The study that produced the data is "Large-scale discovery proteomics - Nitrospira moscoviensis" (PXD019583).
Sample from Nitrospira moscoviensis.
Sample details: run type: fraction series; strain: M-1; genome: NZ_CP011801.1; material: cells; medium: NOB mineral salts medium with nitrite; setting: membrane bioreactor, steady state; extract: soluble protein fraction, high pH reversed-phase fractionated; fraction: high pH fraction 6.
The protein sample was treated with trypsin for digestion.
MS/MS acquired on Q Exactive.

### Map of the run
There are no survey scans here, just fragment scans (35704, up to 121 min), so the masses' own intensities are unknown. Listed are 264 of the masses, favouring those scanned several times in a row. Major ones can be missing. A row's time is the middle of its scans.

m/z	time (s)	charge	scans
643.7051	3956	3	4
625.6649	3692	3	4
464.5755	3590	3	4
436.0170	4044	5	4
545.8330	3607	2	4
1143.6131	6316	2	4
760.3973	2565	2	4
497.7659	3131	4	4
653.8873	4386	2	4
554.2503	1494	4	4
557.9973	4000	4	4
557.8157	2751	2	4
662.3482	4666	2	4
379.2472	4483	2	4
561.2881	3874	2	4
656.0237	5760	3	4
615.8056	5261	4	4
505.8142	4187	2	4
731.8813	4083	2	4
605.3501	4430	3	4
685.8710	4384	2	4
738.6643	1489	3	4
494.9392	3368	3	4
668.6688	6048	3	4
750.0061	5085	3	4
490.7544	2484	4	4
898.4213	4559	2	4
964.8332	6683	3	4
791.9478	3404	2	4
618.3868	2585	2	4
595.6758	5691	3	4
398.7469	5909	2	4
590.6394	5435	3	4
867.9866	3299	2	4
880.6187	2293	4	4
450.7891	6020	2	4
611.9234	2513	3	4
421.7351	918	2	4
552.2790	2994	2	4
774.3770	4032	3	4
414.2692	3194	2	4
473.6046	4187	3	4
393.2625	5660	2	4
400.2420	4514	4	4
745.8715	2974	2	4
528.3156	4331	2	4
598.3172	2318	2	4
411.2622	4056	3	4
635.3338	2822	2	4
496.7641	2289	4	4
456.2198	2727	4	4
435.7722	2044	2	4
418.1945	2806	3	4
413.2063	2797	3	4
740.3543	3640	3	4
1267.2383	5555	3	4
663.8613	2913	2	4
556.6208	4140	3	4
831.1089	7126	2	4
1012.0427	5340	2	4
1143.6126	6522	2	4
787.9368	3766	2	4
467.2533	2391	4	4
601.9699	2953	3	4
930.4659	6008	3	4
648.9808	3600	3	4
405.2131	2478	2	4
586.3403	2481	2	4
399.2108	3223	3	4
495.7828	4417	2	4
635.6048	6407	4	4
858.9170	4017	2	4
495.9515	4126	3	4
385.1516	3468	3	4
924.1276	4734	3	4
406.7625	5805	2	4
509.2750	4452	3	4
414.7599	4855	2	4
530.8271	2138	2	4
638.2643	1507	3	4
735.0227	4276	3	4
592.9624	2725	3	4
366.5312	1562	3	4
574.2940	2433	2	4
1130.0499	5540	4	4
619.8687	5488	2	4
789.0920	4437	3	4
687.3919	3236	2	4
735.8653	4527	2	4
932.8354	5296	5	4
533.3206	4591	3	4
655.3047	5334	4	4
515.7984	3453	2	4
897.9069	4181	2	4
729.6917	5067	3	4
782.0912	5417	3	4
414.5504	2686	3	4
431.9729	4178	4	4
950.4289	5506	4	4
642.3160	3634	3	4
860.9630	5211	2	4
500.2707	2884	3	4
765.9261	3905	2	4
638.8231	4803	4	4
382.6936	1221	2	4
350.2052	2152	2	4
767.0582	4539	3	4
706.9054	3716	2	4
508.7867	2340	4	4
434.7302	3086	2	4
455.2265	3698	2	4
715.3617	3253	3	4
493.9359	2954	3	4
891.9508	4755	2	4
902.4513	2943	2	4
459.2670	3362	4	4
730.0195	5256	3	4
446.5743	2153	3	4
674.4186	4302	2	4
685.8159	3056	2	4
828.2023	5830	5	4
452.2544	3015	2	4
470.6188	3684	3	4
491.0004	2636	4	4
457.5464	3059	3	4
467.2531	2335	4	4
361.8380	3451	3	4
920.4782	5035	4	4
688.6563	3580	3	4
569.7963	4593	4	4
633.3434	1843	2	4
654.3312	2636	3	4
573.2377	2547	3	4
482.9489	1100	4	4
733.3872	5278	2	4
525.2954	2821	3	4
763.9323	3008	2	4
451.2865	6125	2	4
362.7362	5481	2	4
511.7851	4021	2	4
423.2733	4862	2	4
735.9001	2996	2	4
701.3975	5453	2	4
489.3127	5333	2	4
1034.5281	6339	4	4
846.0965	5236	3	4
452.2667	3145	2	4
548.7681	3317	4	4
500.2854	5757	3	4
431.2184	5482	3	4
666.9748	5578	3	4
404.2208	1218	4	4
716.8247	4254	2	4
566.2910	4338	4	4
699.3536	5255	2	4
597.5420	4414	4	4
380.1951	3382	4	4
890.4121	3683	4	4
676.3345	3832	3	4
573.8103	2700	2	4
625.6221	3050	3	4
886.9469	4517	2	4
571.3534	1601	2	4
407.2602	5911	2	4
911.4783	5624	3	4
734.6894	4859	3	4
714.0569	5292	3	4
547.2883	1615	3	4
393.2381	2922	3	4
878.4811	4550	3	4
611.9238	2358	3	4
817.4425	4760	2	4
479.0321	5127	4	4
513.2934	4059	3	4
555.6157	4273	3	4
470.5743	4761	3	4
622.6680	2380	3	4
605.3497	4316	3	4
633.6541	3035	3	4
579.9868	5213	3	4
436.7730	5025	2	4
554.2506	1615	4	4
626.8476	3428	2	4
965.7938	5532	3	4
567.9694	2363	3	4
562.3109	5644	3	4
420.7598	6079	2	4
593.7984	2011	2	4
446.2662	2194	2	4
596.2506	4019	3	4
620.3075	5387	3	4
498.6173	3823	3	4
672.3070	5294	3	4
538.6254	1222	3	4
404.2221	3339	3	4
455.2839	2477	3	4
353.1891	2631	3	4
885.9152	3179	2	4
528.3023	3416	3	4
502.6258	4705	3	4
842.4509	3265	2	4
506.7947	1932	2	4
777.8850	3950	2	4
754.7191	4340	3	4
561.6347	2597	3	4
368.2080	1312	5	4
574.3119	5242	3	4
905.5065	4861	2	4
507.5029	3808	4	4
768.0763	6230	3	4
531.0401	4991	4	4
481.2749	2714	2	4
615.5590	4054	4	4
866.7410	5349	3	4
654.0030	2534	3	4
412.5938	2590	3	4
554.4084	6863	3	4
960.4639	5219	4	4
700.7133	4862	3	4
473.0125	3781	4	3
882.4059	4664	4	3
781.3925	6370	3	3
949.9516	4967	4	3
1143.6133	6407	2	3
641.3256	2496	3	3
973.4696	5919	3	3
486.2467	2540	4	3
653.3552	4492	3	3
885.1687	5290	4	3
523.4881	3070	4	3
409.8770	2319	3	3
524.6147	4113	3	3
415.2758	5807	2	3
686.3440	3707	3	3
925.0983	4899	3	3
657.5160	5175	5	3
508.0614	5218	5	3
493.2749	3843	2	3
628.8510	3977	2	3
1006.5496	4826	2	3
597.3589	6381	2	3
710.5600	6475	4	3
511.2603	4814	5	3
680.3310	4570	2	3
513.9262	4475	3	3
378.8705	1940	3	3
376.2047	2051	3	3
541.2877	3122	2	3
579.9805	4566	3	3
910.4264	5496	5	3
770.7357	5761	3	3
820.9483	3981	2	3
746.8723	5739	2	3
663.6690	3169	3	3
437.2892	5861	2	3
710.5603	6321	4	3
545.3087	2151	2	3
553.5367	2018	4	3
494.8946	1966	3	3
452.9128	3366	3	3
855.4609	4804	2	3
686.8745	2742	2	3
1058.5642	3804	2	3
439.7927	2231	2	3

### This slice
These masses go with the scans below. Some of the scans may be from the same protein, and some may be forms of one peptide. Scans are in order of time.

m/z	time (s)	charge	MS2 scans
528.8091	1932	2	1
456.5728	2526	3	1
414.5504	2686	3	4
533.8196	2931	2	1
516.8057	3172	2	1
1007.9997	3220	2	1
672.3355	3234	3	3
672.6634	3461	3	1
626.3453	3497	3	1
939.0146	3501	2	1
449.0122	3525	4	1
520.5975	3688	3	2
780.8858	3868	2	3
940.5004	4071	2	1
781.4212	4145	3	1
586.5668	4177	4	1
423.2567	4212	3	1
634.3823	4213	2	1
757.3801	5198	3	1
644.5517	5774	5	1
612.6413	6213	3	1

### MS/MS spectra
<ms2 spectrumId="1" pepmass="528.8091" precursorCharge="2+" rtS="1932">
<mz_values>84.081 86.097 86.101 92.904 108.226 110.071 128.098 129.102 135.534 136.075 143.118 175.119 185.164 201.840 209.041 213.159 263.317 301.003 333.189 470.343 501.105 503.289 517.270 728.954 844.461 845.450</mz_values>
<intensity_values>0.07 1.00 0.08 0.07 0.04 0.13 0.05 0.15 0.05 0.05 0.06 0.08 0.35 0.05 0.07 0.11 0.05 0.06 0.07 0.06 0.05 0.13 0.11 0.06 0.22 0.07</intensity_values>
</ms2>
Ions assigned:
175.119  y1+ +R
333.189  y3+ +TG
503.289  y5+ +AV
844.461  y9+
213.159  b2+ +IV
185.164  a2+
86.097  immonium L/I
Matches:
  IVGNGLAVTGR - probable

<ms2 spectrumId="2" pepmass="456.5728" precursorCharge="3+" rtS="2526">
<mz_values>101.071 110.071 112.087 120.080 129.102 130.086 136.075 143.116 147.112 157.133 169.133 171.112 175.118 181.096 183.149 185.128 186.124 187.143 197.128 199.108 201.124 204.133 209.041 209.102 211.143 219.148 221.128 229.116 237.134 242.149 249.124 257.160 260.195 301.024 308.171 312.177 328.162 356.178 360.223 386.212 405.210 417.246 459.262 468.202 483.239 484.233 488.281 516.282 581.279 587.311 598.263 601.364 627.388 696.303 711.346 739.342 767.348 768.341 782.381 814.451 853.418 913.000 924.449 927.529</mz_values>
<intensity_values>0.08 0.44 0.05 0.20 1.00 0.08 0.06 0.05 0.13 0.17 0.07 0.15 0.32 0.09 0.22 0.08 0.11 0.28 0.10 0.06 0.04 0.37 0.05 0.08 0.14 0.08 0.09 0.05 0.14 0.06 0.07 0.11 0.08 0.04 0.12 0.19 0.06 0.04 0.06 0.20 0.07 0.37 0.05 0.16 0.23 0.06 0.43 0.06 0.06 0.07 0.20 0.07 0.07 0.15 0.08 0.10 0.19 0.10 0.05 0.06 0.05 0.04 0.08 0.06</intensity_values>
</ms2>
Ions assigned:
147.112  y1+ +K
204.133  y2+ +G
360.223  y4+ +GV
417.246  y5+ +G
488.281  y6+ +A
601.364  y7+ +L
237.134  b2+ +VH
308.171  b3+ +A
468.202  b4+ +C(cam)
581.279  b5+ +L
767.348  b7+ +DA
129.102  y1-H2O+
130.086  y1-NH3+
186.124  y2-H2O+
242.149  int LAG
110.071  immonium H
Matches:
  VHAC(cam)LDALAGGVGK - confident

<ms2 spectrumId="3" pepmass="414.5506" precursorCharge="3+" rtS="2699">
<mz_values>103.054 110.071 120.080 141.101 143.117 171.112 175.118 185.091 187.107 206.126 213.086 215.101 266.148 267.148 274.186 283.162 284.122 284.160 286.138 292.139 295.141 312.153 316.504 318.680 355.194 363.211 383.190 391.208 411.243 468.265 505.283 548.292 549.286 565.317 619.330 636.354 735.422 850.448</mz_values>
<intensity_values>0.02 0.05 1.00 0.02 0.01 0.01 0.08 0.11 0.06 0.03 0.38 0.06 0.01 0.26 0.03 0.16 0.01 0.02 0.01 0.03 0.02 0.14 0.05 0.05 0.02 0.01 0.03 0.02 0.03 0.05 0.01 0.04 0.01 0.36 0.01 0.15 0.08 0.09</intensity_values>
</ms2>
Ions assigned:
175.118  y1+ +R
274.186  y2+ +V
411.243  y3+ +H
206.126  y3++
468.265  y4+ +G
565.317  y5+ +P
283.162  y5++
636.354  y6+ +A
318.680  y6++
735.422  y7+ +V
850.448  y8+ +D
316.504  y9+++ +P
295.141  b2+ +FF
548.292  y5-NH3+
619.330  y6-NH3+
267.148  a2+
143.117  int VA-CO
171.112  int VA
185.091  int PD-CO
187.107  int DV-CO
213.086  int PD
215.101  int DV
286.138  int DVA
292.139  int PGH
312.153  int PDV
383.190  int PDVA
391.208  int PGHV
110.071  immonium H
120.080  immonium F
Matches:
  FFPDVAPGHVR - confident

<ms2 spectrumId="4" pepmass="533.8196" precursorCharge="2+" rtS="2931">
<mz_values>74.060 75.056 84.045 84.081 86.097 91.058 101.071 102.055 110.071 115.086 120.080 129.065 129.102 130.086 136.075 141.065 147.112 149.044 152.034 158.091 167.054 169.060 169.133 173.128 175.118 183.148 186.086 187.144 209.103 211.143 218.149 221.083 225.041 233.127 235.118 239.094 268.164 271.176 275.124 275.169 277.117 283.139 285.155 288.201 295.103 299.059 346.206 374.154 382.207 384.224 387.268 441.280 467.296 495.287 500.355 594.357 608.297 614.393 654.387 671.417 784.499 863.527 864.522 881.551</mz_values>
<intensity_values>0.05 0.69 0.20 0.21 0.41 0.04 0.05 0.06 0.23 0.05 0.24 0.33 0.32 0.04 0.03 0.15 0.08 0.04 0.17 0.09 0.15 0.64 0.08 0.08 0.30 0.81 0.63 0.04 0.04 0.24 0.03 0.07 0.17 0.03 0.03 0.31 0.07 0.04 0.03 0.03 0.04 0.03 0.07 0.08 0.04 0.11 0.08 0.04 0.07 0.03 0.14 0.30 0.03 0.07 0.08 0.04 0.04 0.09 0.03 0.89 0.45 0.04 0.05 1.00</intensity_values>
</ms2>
Ions assigned:
175.118  y1+ +R
288.201  y2+ +L
387.268  y3+ +V
500.355  y4+ +I
614.393  y5+ +N
671.417  y6+ +G
784.499  y7+ +L
881.551  y8+ +P
441.280  y8++
186.086  b2+ +GQ
283.139  b3+ +P
271.176  y2-NH3+
654.387  y6-NH3+
864.522  y8-NH3+
169.060  b2-NH3+
158.091  a2+
183.148  int PL-CO
211.143  int PL
268.164  int PLG
285.155  int LGN
382.207  int PLGN
384.224  int GNIV
495.287  int PLGNI
594.357  int PLGNIV
84.045  immonium Q-NH3
86.097  immonium L/I
101.071  immonium Q
Matches:
  GQPLGNIVLR - confident

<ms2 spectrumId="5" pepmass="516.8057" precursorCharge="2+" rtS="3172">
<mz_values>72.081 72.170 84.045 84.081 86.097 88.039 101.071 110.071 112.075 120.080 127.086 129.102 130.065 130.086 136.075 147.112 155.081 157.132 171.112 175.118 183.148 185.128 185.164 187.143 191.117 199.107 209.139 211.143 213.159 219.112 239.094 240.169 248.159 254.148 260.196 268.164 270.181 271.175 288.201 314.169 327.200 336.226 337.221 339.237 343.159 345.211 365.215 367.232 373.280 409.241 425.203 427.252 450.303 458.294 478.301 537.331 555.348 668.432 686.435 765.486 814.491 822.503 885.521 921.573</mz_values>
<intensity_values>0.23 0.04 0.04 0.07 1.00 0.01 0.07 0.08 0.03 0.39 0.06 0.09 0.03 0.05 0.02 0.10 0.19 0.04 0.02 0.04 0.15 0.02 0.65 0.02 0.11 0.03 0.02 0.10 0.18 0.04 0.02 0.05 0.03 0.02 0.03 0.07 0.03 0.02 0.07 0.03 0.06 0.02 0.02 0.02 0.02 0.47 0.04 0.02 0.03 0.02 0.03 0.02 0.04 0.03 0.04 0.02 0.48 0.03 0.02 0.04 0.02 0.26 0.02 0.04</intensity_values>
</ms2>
Ions assigned:
147.112  y1+ +K
260.196  y2+ +L
373.280  y3+ +L
686.435  y6+ +DVV
814.491  y7+ +Q
219.112  b2+ +FA
129.102  y1-H2O+
130.086  y1-NH3+
668.432  y6-H2O+
191.117  a2+
314.169  int DVV
343.159  int QDV
427.252  int DVVL
72.081  immonium V
84.045  immonium Q-NH3
84.081  immonium K-NH3
86.097  immonium L/I
88.039  immonium D
101.071  immonium Q
120.080  immonium F
Matches:
  FAQDVVLLK - confident

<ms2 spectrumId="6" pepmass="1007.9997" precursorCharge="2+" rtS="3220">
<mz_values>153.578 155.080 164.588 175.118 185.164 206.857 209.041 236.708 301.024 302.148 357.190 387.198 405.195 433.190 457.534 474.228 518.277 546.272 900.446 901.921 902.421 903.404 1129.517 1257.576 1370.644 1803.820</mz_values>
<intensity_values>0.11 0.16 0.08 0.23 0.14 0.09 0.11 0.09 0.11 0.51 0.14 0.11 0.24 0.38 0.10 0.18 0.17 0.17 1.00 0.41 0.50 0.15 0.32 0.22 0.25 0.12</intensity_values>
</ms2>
Ions assigned:
175.118  y1+ +R
387.198  y3+ +PD
474.228  y4+ +S
900.446  y8+
1129.517  y11+ +GGD
1257.576  y12+ +Q
1370.644  y13+ +I
901.921  y17++
185.164  a2+
155.080  int PG
302.148  int PGF
433.190  int PGFM
546.272  int PGFMI
902.421  y17++ 13C
Matches:
  VIPGFMIQGGDPNSKSPDR - probable

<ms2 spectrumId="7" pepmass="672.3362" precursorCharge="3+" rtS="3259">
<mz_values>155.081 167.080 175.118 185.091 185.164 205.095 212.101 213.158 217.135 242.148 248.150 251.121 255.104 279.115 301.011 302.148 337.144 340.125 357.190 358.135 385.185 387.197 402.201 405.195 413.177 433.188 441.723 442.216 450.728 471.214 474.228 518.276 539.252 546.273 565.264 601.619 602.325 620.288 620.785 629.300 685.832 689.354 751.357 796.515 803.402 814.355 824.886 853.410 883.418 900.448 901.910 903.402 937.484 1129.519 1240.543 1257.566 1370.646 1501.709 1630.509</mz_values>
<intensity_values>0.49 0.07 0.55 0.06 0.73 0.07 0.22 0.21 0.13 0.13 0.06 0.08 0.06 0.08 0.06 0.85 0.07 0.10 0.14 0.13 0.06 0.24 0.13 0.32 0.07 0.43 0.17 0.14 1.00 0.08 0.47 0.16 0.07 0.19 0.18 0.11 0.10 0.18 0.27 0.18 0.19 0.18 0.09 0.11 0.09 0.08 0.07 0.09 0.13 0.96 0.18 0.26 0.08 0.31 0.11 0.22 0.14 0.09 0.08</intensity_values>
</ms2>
Same neutral mass as scan 6, in a different charge state. The peaks in common include scan 6's y1+, y3+, y4+, y8+, y11+, y12+, y13+ and y17++.
Ions assigned:
175.118  y1+ +R
387.197  y3+ +PD
474.228  y4+ +S
602.325  y5+ +K
689.354  y6+ +S
803.402  y7+ +N
402.201  y7++
900.448  y8+ +P
450.728  y8++
1129.519  y11+ +GGD
565.264  y11++
1257.566  y12+ +Q
629.300  y12++
1370.646  y13+ +I
685.832  y13++
1501.709  y14+ +M
751.357  y14++
824.886  y15++ +F
853.410  y16++ +G
901.910  y17++ +P
601.619  y17+++
213.158  b2+ +VI
883.418  y8-NH3+
441.723  y8-H2O++
442.216  y8-NH3++
1240.543  y12-NH3+
620.288  y12-H2O++
620.785  y12-NH3++
185.164  a2+
155.081  int PG
167.080  int SP-H2O
185.091  int SP
205.095  int GF
212.101  int PN
242.148  int IQ
251.121  int FM-CO
279.115  int FM
302.148  int PGF
358.135  int QGGD
433.188  int PGFM
546.273  int PGFMI
Matches:
  VIPGFMIQGGDPNSKSPDR - confident

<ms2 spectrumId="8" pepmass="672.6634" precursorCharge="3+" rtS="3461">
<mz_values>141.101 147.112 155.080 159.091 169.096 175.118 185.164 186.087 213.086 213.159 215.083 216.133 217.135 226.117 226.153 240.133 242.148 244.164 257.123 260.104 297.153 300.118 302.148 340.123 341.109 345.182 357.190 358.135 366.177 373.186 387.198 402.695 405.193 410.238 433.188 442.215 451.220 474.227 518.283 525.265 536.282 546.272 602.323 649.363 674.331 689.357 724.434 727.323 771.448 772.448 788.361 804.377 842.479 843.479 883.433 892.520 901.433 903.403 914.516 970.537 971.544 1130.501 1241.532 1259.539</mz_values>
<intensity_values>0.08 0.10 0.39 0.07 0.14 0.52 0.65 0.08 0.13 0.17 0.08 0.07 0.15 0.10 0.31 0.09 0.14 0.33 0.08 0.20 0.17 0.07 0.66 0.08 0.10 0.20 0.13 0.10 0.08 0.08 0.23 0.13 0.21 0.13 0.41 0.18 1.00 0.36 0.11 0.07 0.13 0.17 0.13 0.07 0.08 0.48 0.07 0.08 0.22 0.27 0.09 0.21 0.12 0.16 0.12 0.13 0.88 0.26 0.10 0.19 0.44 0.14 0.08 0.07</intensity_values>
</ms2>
Compared with scan 7, this peptide measures about 0.98 Da heavier. The peaks in common include scan 7's b2+, y1+, y3+, y4+, y5+ and y6+. Moved by the same mass, divided by the ion's charge: scan 7's y7+ to 804.377, y7++ to 402.695, y8+ to 901.433, y8++ to 451.220, y11+ to 1130.501.
Ions assigned:
175.118  y1+ +R
387.198  y3+ +PD
474.227  y4+ +S
602.323  y5+ +K
689.357  y6+ +S
345.182  y6++
804.377  y7+ +N(deam)
402.695  y7++
901.433  y8+ +P
451.220  y8++
1130.501  y11+ +GGD
213.159  b2+ +VI
442.215  y8-H2O++
1241.532  y12-NH3+
185.164  a2+
155.080  int PG
186.087  int QG
213.086  int DP
216.133  int SK
242.148  int IQ
300.118  int PN(deam)S
302.148  int PGF
358.135  int QGGD
373.186  int MIQ
433.188  int PGFM
546.272  int PGFMI
674.331  int PGFMIQ
Matches:
  VIPGFMIQGGDPN(deam)SKSPDR - confident

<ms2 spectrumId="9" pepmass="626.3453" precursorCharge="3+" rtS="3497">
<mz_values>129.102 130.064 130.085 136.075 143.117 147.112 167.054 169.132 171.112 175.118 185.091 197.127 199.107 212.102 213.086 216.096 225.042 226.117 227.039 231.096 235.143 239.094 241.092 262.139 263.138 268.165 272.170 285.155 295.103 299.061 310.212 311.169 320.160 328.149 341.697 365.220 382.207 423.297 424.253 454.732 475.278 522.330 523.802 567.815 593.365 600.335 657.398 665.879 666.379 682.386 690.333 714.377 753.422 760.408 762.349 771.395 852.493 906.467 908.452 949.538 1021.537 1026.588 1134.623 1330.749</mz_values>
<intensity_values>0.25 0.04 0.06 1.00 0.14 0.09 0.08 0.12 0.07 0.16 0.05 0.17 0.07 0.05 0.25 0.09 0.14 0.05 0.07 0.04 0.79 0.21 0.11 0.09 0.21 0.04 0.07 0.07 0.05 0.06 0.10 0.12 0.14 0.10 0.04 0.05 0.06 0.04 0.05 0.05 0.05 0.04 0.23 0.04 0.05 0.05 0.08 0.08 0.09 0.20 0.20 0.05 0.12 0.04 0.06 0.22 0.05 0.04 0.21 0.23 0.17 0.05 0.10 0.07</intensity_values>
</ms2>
Ions assigned:
147.112  y1+ +K
262.139  y2+ +D
600.335  y5+ +PQI
714.377  y7+ +GG
771.395  y8+ +G
908.452  y9+ +H
454.732  y9++
1021.537  y10+ +I
1134.623  y11+ +I
567.815  y11++
1330.749  y13+ +PV
665.879  y13++
263.138  b2+ +YV
320.160  b3+ +G
129.102  y1-H2O+
130.085  y1-NH3+
235.143  a2+
143.117  int GI-CO
169.132  int PV-CO
171.112  int GI
197.127  int PV
212.102  int NP
226.117  int PQ
285.155  int GIN
310.212  int PVI
311.169  int NPV
382.207  int GINP
423.297  int PVII
424.253  int INPV
136.075  immonium Y
666.379  y13++ 13C
Matches:
  YVGINPVIIHGGGPQIDK - confident

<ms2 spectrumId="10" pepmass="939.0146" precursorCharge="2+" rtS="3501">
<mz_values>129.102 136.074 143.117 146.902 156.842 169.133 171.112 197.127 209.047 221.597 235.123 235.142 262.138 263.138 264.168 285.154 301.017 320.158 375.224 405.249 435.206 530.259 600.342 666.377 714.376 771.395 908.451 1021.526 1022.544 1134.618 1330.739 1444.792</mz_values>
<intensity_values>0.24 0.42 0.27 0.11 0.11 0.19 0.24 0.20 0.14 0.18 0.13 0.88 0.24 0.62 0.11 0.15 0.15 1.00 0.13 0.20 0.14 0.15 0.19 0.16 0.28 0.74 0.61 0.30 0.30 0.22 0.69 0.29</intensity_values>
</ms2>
The same neutral mass as scan 9, in a different charge state and at about the same time. The peaks in common include that scan's b3+, y2+, y7+, y8+, y9+, y10+, y11+ and y13+.
Ions assigned:
262.138  y2+ +DK
375.224  y3+ +I
714.376  y7+
771.395  y8+ +G
908.451  y9+ +H
1021.526  y10+ +I
1134.618  y11+ +I
1330.739  y13+ +PV
1444.792  y14+ +N
263.138  b2+ +YV
320.158  b3+ +G
129.102  y1-H2O+
530.259  b5-NH3+
235.142  a2+
143.117  int GI-CO
169.133  int PV-CO
171.112  int GI
197.127  int PV
285.154  int GIN
136.074  immonium Y
Matches:
  YVGINPVIIHGGGPQIDK - confident

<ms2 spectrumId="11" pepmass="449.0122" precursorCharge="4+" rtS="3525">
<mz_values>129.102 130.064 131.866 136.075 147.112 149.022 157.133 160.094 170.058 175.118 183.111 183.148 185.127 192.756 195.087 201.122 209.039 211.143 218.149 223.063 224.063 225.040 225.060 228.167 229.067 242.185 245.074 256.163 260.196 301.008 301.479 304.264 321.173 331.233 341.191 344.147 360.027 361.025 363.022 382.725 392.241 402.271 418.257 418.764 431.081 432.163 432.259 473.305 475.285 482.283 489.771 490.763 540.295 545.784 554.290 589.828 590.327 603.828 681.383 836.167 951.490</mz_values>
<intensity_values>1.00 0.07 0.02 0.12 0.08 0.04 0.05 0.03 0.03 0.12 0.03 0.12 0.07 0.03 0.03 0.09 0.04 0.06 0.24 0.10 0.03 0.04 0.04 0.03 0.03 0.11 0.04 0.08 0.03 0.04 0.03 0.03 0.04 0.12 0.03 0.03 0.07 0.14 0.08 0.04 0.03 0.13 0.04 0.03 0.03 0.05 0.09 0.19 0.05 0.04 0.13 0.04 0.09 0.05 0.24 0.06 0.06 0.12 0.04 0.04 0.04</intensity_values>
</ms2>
Ions assigned: no ion series assigned
Matches: no peptide assigned

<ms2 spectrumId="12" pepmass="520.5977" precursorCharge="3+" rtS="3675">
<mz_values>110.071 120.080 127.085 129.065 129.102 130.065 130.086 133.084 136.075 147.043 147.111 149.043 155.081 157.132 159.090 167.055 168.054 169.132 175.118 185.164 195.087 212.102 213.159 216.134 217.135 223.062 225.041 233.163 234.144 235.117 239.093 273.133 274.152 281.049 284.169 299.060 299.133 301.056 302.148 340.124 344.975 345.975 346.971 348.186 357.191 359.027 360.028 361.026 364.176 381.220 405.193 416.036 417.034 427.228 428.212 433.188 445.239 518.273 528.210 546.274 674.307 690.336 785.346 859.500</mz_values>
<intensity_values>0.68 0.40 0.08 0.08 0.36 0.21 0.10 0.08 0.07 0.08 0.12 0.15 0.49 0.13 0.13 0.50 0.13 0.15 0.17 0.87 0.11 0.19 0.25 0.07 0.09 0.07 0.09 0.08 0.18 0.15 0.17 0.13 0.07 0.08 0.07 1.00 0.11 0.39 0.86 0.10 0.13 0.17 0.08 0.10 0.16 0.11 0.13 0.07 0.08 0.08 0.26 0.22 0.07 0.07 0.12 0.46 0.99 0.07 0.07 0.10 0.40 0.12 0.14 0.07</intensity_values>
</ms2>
Relative to scan 7, the neutral mass is about 455.22 Da lighter. Shared peaks include that scan's b2+. Shifted by that mass: scan 7's y5+ to 147.111 (y1+ here), y6+ to 234.144 (y2+ here), y7+ to 348.186 (y3+ here), y8+ to 445.239 (y4+ here), y11+ to 674.307 (y7+ here).
Ions assigned:
147.111  y1+ +K
234.144  y2+ +S
348.186  y3+ +N
445.239  y4+ +P
674.307  y7+ +GGD
213.159  b2+ +VI
129.102  y1-H2O+
130.086  y1-NH3+
216.134  y2-H2O+
427.228  y4-H2O+
428.212  y4-NH3+
785.346  y8-NH3+
185.164  a2+
299.133  int PNS
302.148  int PGF
433.188  int PGFM
546.274  int PGFMI
120.080  immonium F
Matches:
  VIPGFMIQGGDPNSK - probable

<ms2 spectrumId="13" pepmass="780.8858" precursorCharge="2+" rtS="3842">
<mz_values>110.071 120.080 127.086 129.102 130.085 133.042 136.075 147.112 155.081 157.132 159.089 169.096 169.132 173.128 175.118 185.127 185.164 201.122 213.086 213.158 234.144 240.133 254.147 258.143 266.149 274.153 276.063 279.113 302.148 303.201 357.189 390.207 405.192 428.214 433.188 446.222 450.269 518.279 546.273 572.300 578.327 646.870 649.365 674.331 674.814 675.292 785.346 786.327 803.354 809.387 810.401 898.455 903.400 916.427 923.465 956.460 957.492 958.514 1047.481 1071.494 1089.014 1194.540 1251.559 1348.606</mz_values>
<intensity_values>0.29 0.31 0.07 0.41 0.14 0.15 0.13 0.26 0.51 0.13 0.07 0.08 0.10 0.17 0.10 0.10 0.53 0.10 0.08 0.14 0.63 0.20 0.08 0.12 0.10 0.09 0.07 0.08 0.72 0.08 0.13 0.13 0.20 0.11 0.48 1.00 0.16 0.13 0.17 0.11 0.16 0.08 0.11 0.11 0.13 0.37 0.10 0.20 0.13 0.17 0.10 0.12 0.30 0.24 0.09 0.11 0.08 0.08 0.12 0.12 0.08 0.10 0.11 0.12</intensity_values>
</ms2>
Against scan 12, this peptide measures about 0.99 Da heavier. The peaks in common include that scan's b2+, y1+ and y2+. Shifted by that mass: that scan's y4+ to 446.222, y7+ to 675.292.
Ions assigned:
147.112  y1+ +K
234.144  y2+ +S
446.222  y4+ +PN(deam)
675.292  y7+ +GGD
803.354  y8+ +Q
916.427  y9+ +I
1047.481  y10+ +M
1194.540  y11+ +F
1251.559  y12+ +G
1348.606  y13+ +P
674.814  y13++
213.158  b2+ +VI
129.102  y1-H2O+
130.085  y1-NH3+
428.214  y4-H2O+
785.346  y8-H2O+
786.327  y8-NH3+
185.164  a2+
302.148  int PGF
433.188  int PGFM
546.273  int PGFMI
674.331  int PGFMIQ
120.080  immonium F
Matches:
  VIPGFMIQGGDPN(deam)SK - confident

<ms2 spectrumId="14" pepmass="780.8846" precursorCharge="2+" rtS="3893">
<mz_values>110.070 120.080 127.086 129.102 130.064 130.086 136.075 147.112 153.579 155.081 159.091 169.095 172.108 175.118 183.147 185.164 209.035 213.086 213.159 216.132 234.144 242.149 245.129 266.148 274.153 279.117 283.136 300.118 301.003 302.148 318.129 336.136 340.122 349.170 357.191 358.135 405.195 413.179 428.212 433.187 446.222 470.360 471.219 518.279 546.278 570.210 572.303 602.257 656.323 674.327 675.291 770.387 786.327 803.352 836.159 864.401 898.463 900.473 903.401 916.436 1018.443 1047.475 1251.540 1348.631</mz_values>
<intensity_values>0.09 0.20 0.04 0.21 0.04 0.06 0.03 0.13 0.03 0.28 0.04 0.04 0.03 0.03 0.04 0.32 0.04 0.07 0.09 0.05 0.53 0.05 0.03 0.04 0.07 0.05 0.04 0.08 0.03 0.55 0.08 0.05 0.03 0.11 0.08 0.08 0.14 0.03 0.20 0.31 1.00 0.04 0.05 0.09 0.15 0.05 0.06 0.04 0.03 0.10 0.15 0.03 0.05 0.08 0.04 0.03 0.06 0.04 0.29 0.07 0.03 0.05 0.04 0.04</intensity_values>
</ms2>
The same precursor as scan 13. The peaks in common include that scan's b2+, y1+, y2+, y4+, y7+, y8+, y9+ and y10+.
Ions assigned:
147.112  y1+ +K
234.144  y2+ +S
349.170  y3+ +N(deam)
446.222  y4+ +P
675.291  y7+ +GGD
803.352  y8+ +Q
916.436  y9+ +I
1047.475  y10+ +M
213.159  b2+ +VI
129.102  y1-H2O+
130.086  y1-NH3+
216.132  y2-H2O+
428.212  y4-H2O+
786.327  y8-NH3+
185.164  a2+
127.086  int PG-CO
155.081  int PG
213.086  int DP
242.149  int IQ
245.129  int MI
279.117  int FM
300.118  int PN(deam)S
302.148  int PGF
336.136  int GFM
358.135  int QGGD
433.187  int PGFM
674.327  int PGFMIQ
120.080  immonium F
Matches:
  VIPGFMIQGGDPN(deam)SK - confident

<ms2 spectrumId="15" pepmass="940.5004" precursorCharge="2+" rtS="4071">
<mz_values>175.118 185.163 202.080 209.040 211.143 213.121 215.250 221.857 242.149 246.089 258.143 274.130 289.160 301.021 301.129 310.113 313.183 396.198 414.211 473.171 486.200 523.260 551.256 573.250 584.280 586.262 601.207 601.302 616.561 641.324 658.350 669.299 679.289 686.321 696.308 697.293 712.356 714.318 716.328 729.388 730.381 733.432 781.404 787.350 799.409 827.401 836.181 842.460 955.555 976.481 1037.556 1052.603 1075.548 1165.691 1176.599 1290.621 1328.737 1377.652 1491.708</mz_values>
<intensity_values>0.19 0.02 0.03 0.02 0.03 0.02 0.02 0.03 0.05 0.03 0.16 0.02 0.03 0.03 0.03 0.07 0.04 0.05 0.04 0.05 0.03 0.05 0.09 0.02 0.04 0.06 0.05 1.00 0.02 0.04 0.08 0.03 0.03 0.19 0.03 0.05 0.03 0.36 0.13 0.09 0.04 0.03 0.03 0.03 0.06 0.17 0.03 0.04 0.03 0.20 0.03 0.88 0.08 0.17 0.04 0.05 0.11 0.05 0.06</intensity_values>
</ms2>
Ions assigned:
175.118  y1+ +R
658.350  y6+
729.388  y7+ +A
955.555  y9+ +II
1052.603  y10+ +P
1165.691  y11+ +I
242.149  b2+ +LQ
551.256  b5+ +GDH
714.318  b6+ +Y
827.401  b7+ +I
641.324  y6-NH3+
712.356  y7-NH3+
696.308  b6-H2O+
697.293  b6-NH3+
523.260  a5+
686.321  a6+
799.409  a7+
211.143  int IP
301.129  int HY
310.113  int GDH
414.211  int HYI
Matches:
  LQGDHYIPIIAPIGTDR with an M+1 precursor - confident

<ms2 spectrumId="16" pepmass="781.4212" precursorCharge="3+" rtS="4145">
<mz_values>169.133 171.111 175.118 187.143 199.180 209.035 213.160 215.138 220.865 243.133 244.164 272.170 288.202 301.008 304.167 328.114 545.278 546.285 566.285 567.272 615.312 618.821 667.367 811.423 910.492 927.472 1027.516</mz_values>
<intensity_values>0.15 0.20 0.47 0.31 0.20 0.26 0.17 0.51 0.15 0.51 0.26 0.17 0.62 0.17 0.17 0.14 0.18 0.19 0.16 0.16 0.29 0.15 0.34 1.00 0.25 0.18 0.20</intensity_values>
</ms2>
Ions assigned:
175.118  y1+ +R
288.202  y2+ +L
615.312  y5+ +PDD
811.423  y7+ +PV
910.492  y8+ +V
243.133  b2+ +IE
215.138  a2+
171.111  int IG
328.114  int PDD
Matches:
  IEIGITHPTYHAVVPVPDDLR - probable

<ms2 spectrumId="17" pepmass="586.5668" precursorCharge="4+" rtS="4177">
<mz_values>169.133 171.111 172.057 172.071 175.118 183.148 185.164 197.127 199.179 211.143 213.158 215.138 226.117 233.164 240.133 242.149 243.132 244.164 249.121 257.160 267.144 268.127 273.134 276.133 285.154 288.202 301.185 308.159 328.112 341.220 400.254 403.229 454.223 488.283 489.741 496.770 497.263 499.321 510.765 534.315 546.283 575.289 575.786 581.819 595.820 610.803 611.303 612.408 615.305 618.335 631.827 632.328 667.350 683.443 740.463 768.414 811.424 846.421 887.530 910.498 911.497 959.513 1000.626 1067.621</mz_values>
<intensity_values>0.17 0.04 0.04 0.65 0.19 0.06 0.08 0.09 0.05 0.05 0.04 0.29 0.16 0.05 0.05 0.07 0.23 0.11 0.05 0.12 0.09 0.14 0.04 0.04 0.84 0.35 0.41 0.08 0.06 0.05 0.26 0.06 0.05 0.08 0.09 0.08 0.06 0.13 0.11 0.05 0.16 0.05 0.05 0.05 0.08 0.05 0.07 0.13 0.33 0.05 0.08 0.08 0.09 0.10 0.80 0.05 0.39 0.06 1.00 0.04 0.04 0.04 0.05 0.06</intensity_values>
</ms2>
Ions assigned:
175.118  y1+ +R
288.202  y2+ +L
403.229  y3+ +D
615.305  y5+ +PD
308.159  y5++
811.424  y7+ +PV
910.498  y8+ +V
243.132  b2+ +IE
631.827  b11++
667.350  b12++ +A
496.770  y9-NH3++
215.138  a2+
581.819  precursor-H2O++++
328.112  int PDD
632.328  b11++ 13C
911.497  y8+ 13C
Matches:
  IEIGITHPTYHAVVPVPDDLR with an M+1 precursor - probable

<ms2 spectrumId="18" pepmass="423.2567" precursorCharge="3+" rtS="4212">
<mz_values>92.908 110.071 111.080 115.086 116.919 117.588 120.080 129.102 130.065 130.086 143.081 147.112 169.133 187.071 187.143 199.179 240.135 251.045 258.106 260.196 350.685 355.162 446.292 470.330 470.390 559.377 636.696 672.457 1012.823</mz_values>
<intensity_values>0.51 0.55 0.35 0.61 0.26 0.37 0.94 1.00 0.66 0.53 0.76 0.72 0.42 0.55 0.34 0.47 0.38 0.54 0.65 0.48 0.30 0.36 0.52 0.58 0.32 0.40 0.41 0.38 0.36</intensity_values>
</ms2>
Ions assigned:
147.112  y1+ +K
260.196  y2+ +L
446.292  y4+ +SV
559.377  y5+ +I
672.457  y6+ +L
143.081  b2+ +AA
258.106  b3+ +D
129.102  y1-H2O+
130.086  y1-NH3+
115.086  a2+
Matches:
  AADAAPVLISVLK - confident

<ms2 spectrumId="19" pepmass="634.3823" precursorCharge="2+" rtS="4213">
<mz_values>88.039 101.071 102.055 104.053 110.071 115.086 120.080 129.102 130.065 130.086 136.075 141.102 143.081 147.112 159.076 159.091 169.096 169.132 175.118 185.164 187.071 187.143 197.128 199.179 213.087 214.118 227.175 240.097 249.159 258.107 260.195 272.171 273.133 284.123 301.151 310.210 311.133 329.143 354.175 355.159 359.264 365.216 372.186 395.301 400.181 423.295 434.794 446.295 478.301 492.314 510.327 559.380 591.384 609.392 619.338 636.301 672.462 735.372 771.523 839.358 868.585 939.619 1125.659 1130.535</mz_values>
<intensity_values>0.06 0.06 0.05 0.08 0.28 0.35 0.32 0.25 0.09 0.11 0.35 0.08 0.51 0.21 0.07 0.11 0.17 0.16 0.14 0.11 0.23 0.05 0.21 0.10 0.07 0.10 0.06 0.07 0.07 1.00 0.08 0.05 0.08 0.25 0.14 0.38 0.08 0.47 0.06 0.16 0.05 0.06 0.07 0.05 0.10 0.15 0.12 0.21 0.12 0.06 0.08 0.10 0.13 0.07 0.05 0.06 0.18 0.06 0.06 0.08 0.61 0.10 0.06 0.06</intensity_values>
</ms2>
The same neutral mass as scan 18, at another charge and at about the same time. Shared peaks include that scan's b2+, b3+, y1+, y2+, y4+, y5+ and y6+.
Ions assigned:
147.112  y1+ +K
260.195  y2+ +L
359.264  y3+ +V
446.295  y4+ +S
559.380  y5+ +I
672.462  y6+ +L
771.523  y7+ +V
868.585  y8+ +P
434.794  y8++
939.619  y9+ +A
143.081  b2+ +AA
258.107  b3+ +D
329.143  b4+ +A
400.181  b5+ +A
129.102  y1-H2O+
130.086  y1-NH3+
240.097  b3-H2O+
311.133  b4-H2O+
115.086  a2+
301.151  a4+
372.186  a5+
141.102  int AP-CO
159.076  int AD-CO
169.096  int AP
169.132  int PV-CO
187.071  int AD
197.128  int PV
199.179  int LI-CO
227.175  int LI
310.210  int PVL
355.159  int DAAP
423.295  int PVLI
510.327  int PVLIS
609.392  int PVLISV
88.039  immonium D
Matches:
  AADAAPVLISVLK - confident

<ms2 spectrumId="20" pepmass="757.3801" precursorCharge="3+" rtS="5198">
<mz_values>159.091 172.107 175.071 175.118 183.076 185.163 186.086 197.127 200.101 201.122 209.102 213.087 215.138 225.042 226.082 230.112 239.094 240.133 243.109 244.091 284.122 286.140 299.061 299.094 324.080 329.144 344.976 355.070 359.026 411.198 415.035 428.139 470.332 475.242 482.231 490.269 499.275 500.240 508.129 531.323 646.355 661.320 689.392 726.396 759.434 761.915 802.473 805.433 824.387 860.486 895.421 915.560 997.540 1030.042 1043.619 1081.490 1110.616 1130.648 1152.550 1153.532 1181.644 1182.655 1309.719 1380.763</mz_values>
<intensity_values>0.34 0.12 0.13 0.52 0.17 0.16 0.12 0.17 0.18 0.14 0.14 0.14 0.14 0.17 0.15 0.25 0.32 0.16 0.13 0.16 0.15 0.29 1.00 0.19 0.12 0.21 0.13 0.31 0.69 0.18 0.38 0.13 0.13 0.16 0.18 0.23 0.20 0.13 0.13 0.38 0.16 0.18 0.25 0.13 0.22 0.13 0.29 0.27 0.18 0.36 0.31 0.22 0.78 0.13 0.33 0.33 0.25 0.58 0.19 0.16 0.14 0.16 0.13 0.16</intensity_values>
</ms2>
Ions assigned:
175.118  y1+ +R
531.323  y5+
646.355  y6+ +D
759.434  y7+ +L
860.486  y8+ +T
997.540  y9+ +H
499.275  y9++
1110.616  y10+ +I
1181.644  y11+ +A
1309.719  y13+ +GA
1380.763  y14+ +A
726.396  y15++ +A
761.915  y16++ +A
805.433  y17++ +S
490.269  y9-H2O++
299.094  b3-H2O+
428.139  b4-NH3+
175.071  a2+
200.101  int AAG
230.112  int SAA
1182.655  y11+ 13C
Matches:
  DSNQDVSAAAGAAIHTLDLTAAR with an M+2 precursor - confident

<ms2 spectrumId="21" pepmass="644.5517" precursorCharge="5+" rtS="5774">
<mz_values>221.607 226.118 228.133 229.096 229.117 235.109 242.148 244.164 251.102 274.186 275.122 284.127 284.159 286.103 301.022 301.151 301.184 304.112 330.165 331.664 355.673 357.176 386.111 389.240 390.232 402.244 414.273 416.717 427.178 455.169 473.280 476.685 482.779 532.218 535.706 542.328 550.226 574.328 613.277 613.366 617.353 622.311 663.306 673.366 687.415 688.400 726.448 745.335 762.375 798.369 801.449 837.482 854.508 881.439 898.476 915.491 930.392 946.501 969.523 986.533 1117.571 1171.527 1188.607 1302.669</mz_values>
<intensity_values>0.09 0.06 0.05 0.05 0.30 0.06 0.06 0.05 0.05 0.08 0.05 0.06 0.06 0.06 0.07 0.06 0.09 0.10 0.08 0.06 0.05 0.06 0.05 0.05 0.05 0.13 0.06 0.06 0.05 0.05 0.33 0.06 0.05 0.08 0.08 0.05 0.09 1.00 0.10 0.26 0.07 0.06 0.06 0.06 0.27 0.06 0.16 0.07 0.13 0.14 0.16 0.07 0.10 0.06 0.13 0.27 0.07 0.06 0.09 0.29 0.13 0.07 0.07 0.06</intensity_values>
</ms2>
Ions assigned:
244.164  y2+ +PK
301.184  y3+ +G
414.273  y4+ +L
542.328  y5+ +Q
613.366  y6+ +A
726.448  y7+ +L
854.508  y8+ +Q
284.127  b5++
1302.669  b23++
284.159  y3-NH3+
837.482  y8-NH3+
550.226  b5-NH3+
275.122  b5-H2O++
663.306  b6-NH3+
331.664  b6-H2O++
762.375  b7-NH3+
416.717  b8-H2O++
946.501  b9-NH3+
1188.607  b11-NH3+
Matches:
  QDVSHLVALLERPGEKDYALQQLAQLGPK with an M+2 precursor - probable

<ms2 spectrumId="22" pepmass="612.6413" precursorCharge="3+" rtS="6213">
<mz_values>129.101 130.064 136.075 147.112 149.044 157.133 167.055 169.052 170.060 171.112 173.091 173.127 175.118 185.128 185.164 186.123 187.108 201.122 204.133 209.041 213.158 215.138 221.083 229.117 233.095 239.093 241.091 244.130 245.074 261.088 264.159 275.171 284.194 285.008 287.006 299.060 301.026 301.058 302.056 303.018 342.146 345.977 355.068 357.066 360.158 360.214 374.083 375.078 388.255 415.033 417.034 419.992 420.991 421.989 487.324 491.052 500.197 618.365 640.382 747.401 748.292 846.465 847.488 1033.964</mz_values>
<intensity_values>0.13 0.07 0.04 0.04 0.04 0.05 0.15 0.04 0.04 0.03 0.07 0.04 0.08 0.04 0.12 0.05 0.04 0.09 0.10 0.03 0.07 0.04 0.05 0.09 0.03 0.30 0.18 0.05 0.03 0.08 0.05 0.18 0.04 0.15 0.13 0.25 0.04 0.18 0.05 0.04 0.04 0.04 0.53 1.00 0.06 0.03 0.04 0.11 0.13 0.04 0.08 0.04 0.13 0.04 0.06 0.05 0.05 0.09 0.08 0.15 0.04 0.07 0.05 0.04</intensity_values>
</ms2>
Ions assigned:
147.112  y1+ +K
204.133  y2+ +G
275.171  y3+ +A
388.255  y4+ +L
487.324  y5+ +V
618.365  y6+ +M
747.401  y7+ +E
846.465  y8+ +V
201.122  b2+ +VT
129.101  y1-H2O+
186.123  y2-H2O+
187.108  y2-NH3+
173.127  a2+
Matches:
  VTDEATMEIVEMVLAGK - confident

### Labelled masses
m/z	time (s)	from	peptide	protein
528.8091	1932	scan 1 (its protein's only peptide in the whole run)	IVGNGLAVTGR	LPS export ABC transporter periplasmic protein LptC (A0A0K2G9N4) (rests on one peptide)
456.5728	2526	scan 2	VHAC(cam)LDALAGGVGK	argB
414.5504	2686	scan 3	FFPDVAPGHVR	ppiB
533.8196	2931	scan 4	GQPLGNIVLR	ppiB
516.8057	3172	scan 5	FAQDVVLLK	argB
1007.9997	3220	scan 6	VIPGFMIQGGDPNSKSPDR	ppiB
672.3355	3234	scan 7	VIPGFMIQGGDPNSKSPDR	ppiB
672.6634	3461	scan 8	VIPGFMIQGGDPN(deam)SKSPDR	ppiB
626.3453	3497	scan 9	YVGINPVIIHGGGPQIDK	argB
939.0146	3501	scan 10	YVGINPVIIHGGGPQIDK	argB
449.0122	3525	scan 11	unknown	-
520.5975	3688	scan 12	VIPGFMIQGGDPNSK	ppiB
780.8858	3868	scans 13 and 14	VIPGFMIQGGDPN(deam)SK	ppiB
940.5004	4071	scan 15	LQGDHYIPIIAPIGTDR with an M+1 precursor	argB
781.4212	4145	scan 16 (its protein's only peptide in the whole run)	IEIGITHPTYHAVVPVPDDLR	DUF3501 family protein (A0A0K2GFQ6) (rests on one peptide)
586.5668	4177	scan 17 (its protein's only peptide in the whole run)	IEIGITHPTYHAVVPVPDDLR with an M+1 precursor	DUF3501 family protein (A0A0K2GFQ6) (rests on one peptide)
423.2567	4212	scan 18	AADAAPVLISVLK	HEAT repeat domain-containing protein (A0A0K2G975)
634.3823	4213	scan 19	AADAAPVLISVLK	HEAT repeat domain-containing protein (A0A0K2G975)
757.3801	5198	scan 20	DSNQDVSAAAGAAIHTLDLTAAR with an M+2 precursor	HEAT repeat domain-containing protein (A0A0K2G975)
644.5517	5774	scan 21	QDVSHLVALLERPGEKDYALQQLAQLGPK with an M+2 precursor	HEAT repeat domain-containing protein (A0A0K2G975)
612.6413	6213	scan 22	VTDEATMEIVEMVLAGK	argB

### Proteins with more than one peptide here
- Scans 2, 5, 9, 10, 15 and 22: 5 peptides of Acetylglutamate kinase (argB, A0A0K2G6U8). These scans cover residues 44-70, 87-103, 174-190 and 257-270 of its 298 residues.
- Scans 3, 4, 6, 7, 8, 12, 13 and 14: 4 peptides of Peptidyl-prolyl cis-trans isomerase (ppiB, A0A0K2GAE0). These scans cover residues 18-38 and 57-75 of its 169 residues.
- Scans 18, 19, 20 and 21: 3 peptides of HEAT repeat domain-containing protein (NITMOv2_1090, A0A0K2G975). These scans cover residues 76-98 and 231-272 of its 340 residues.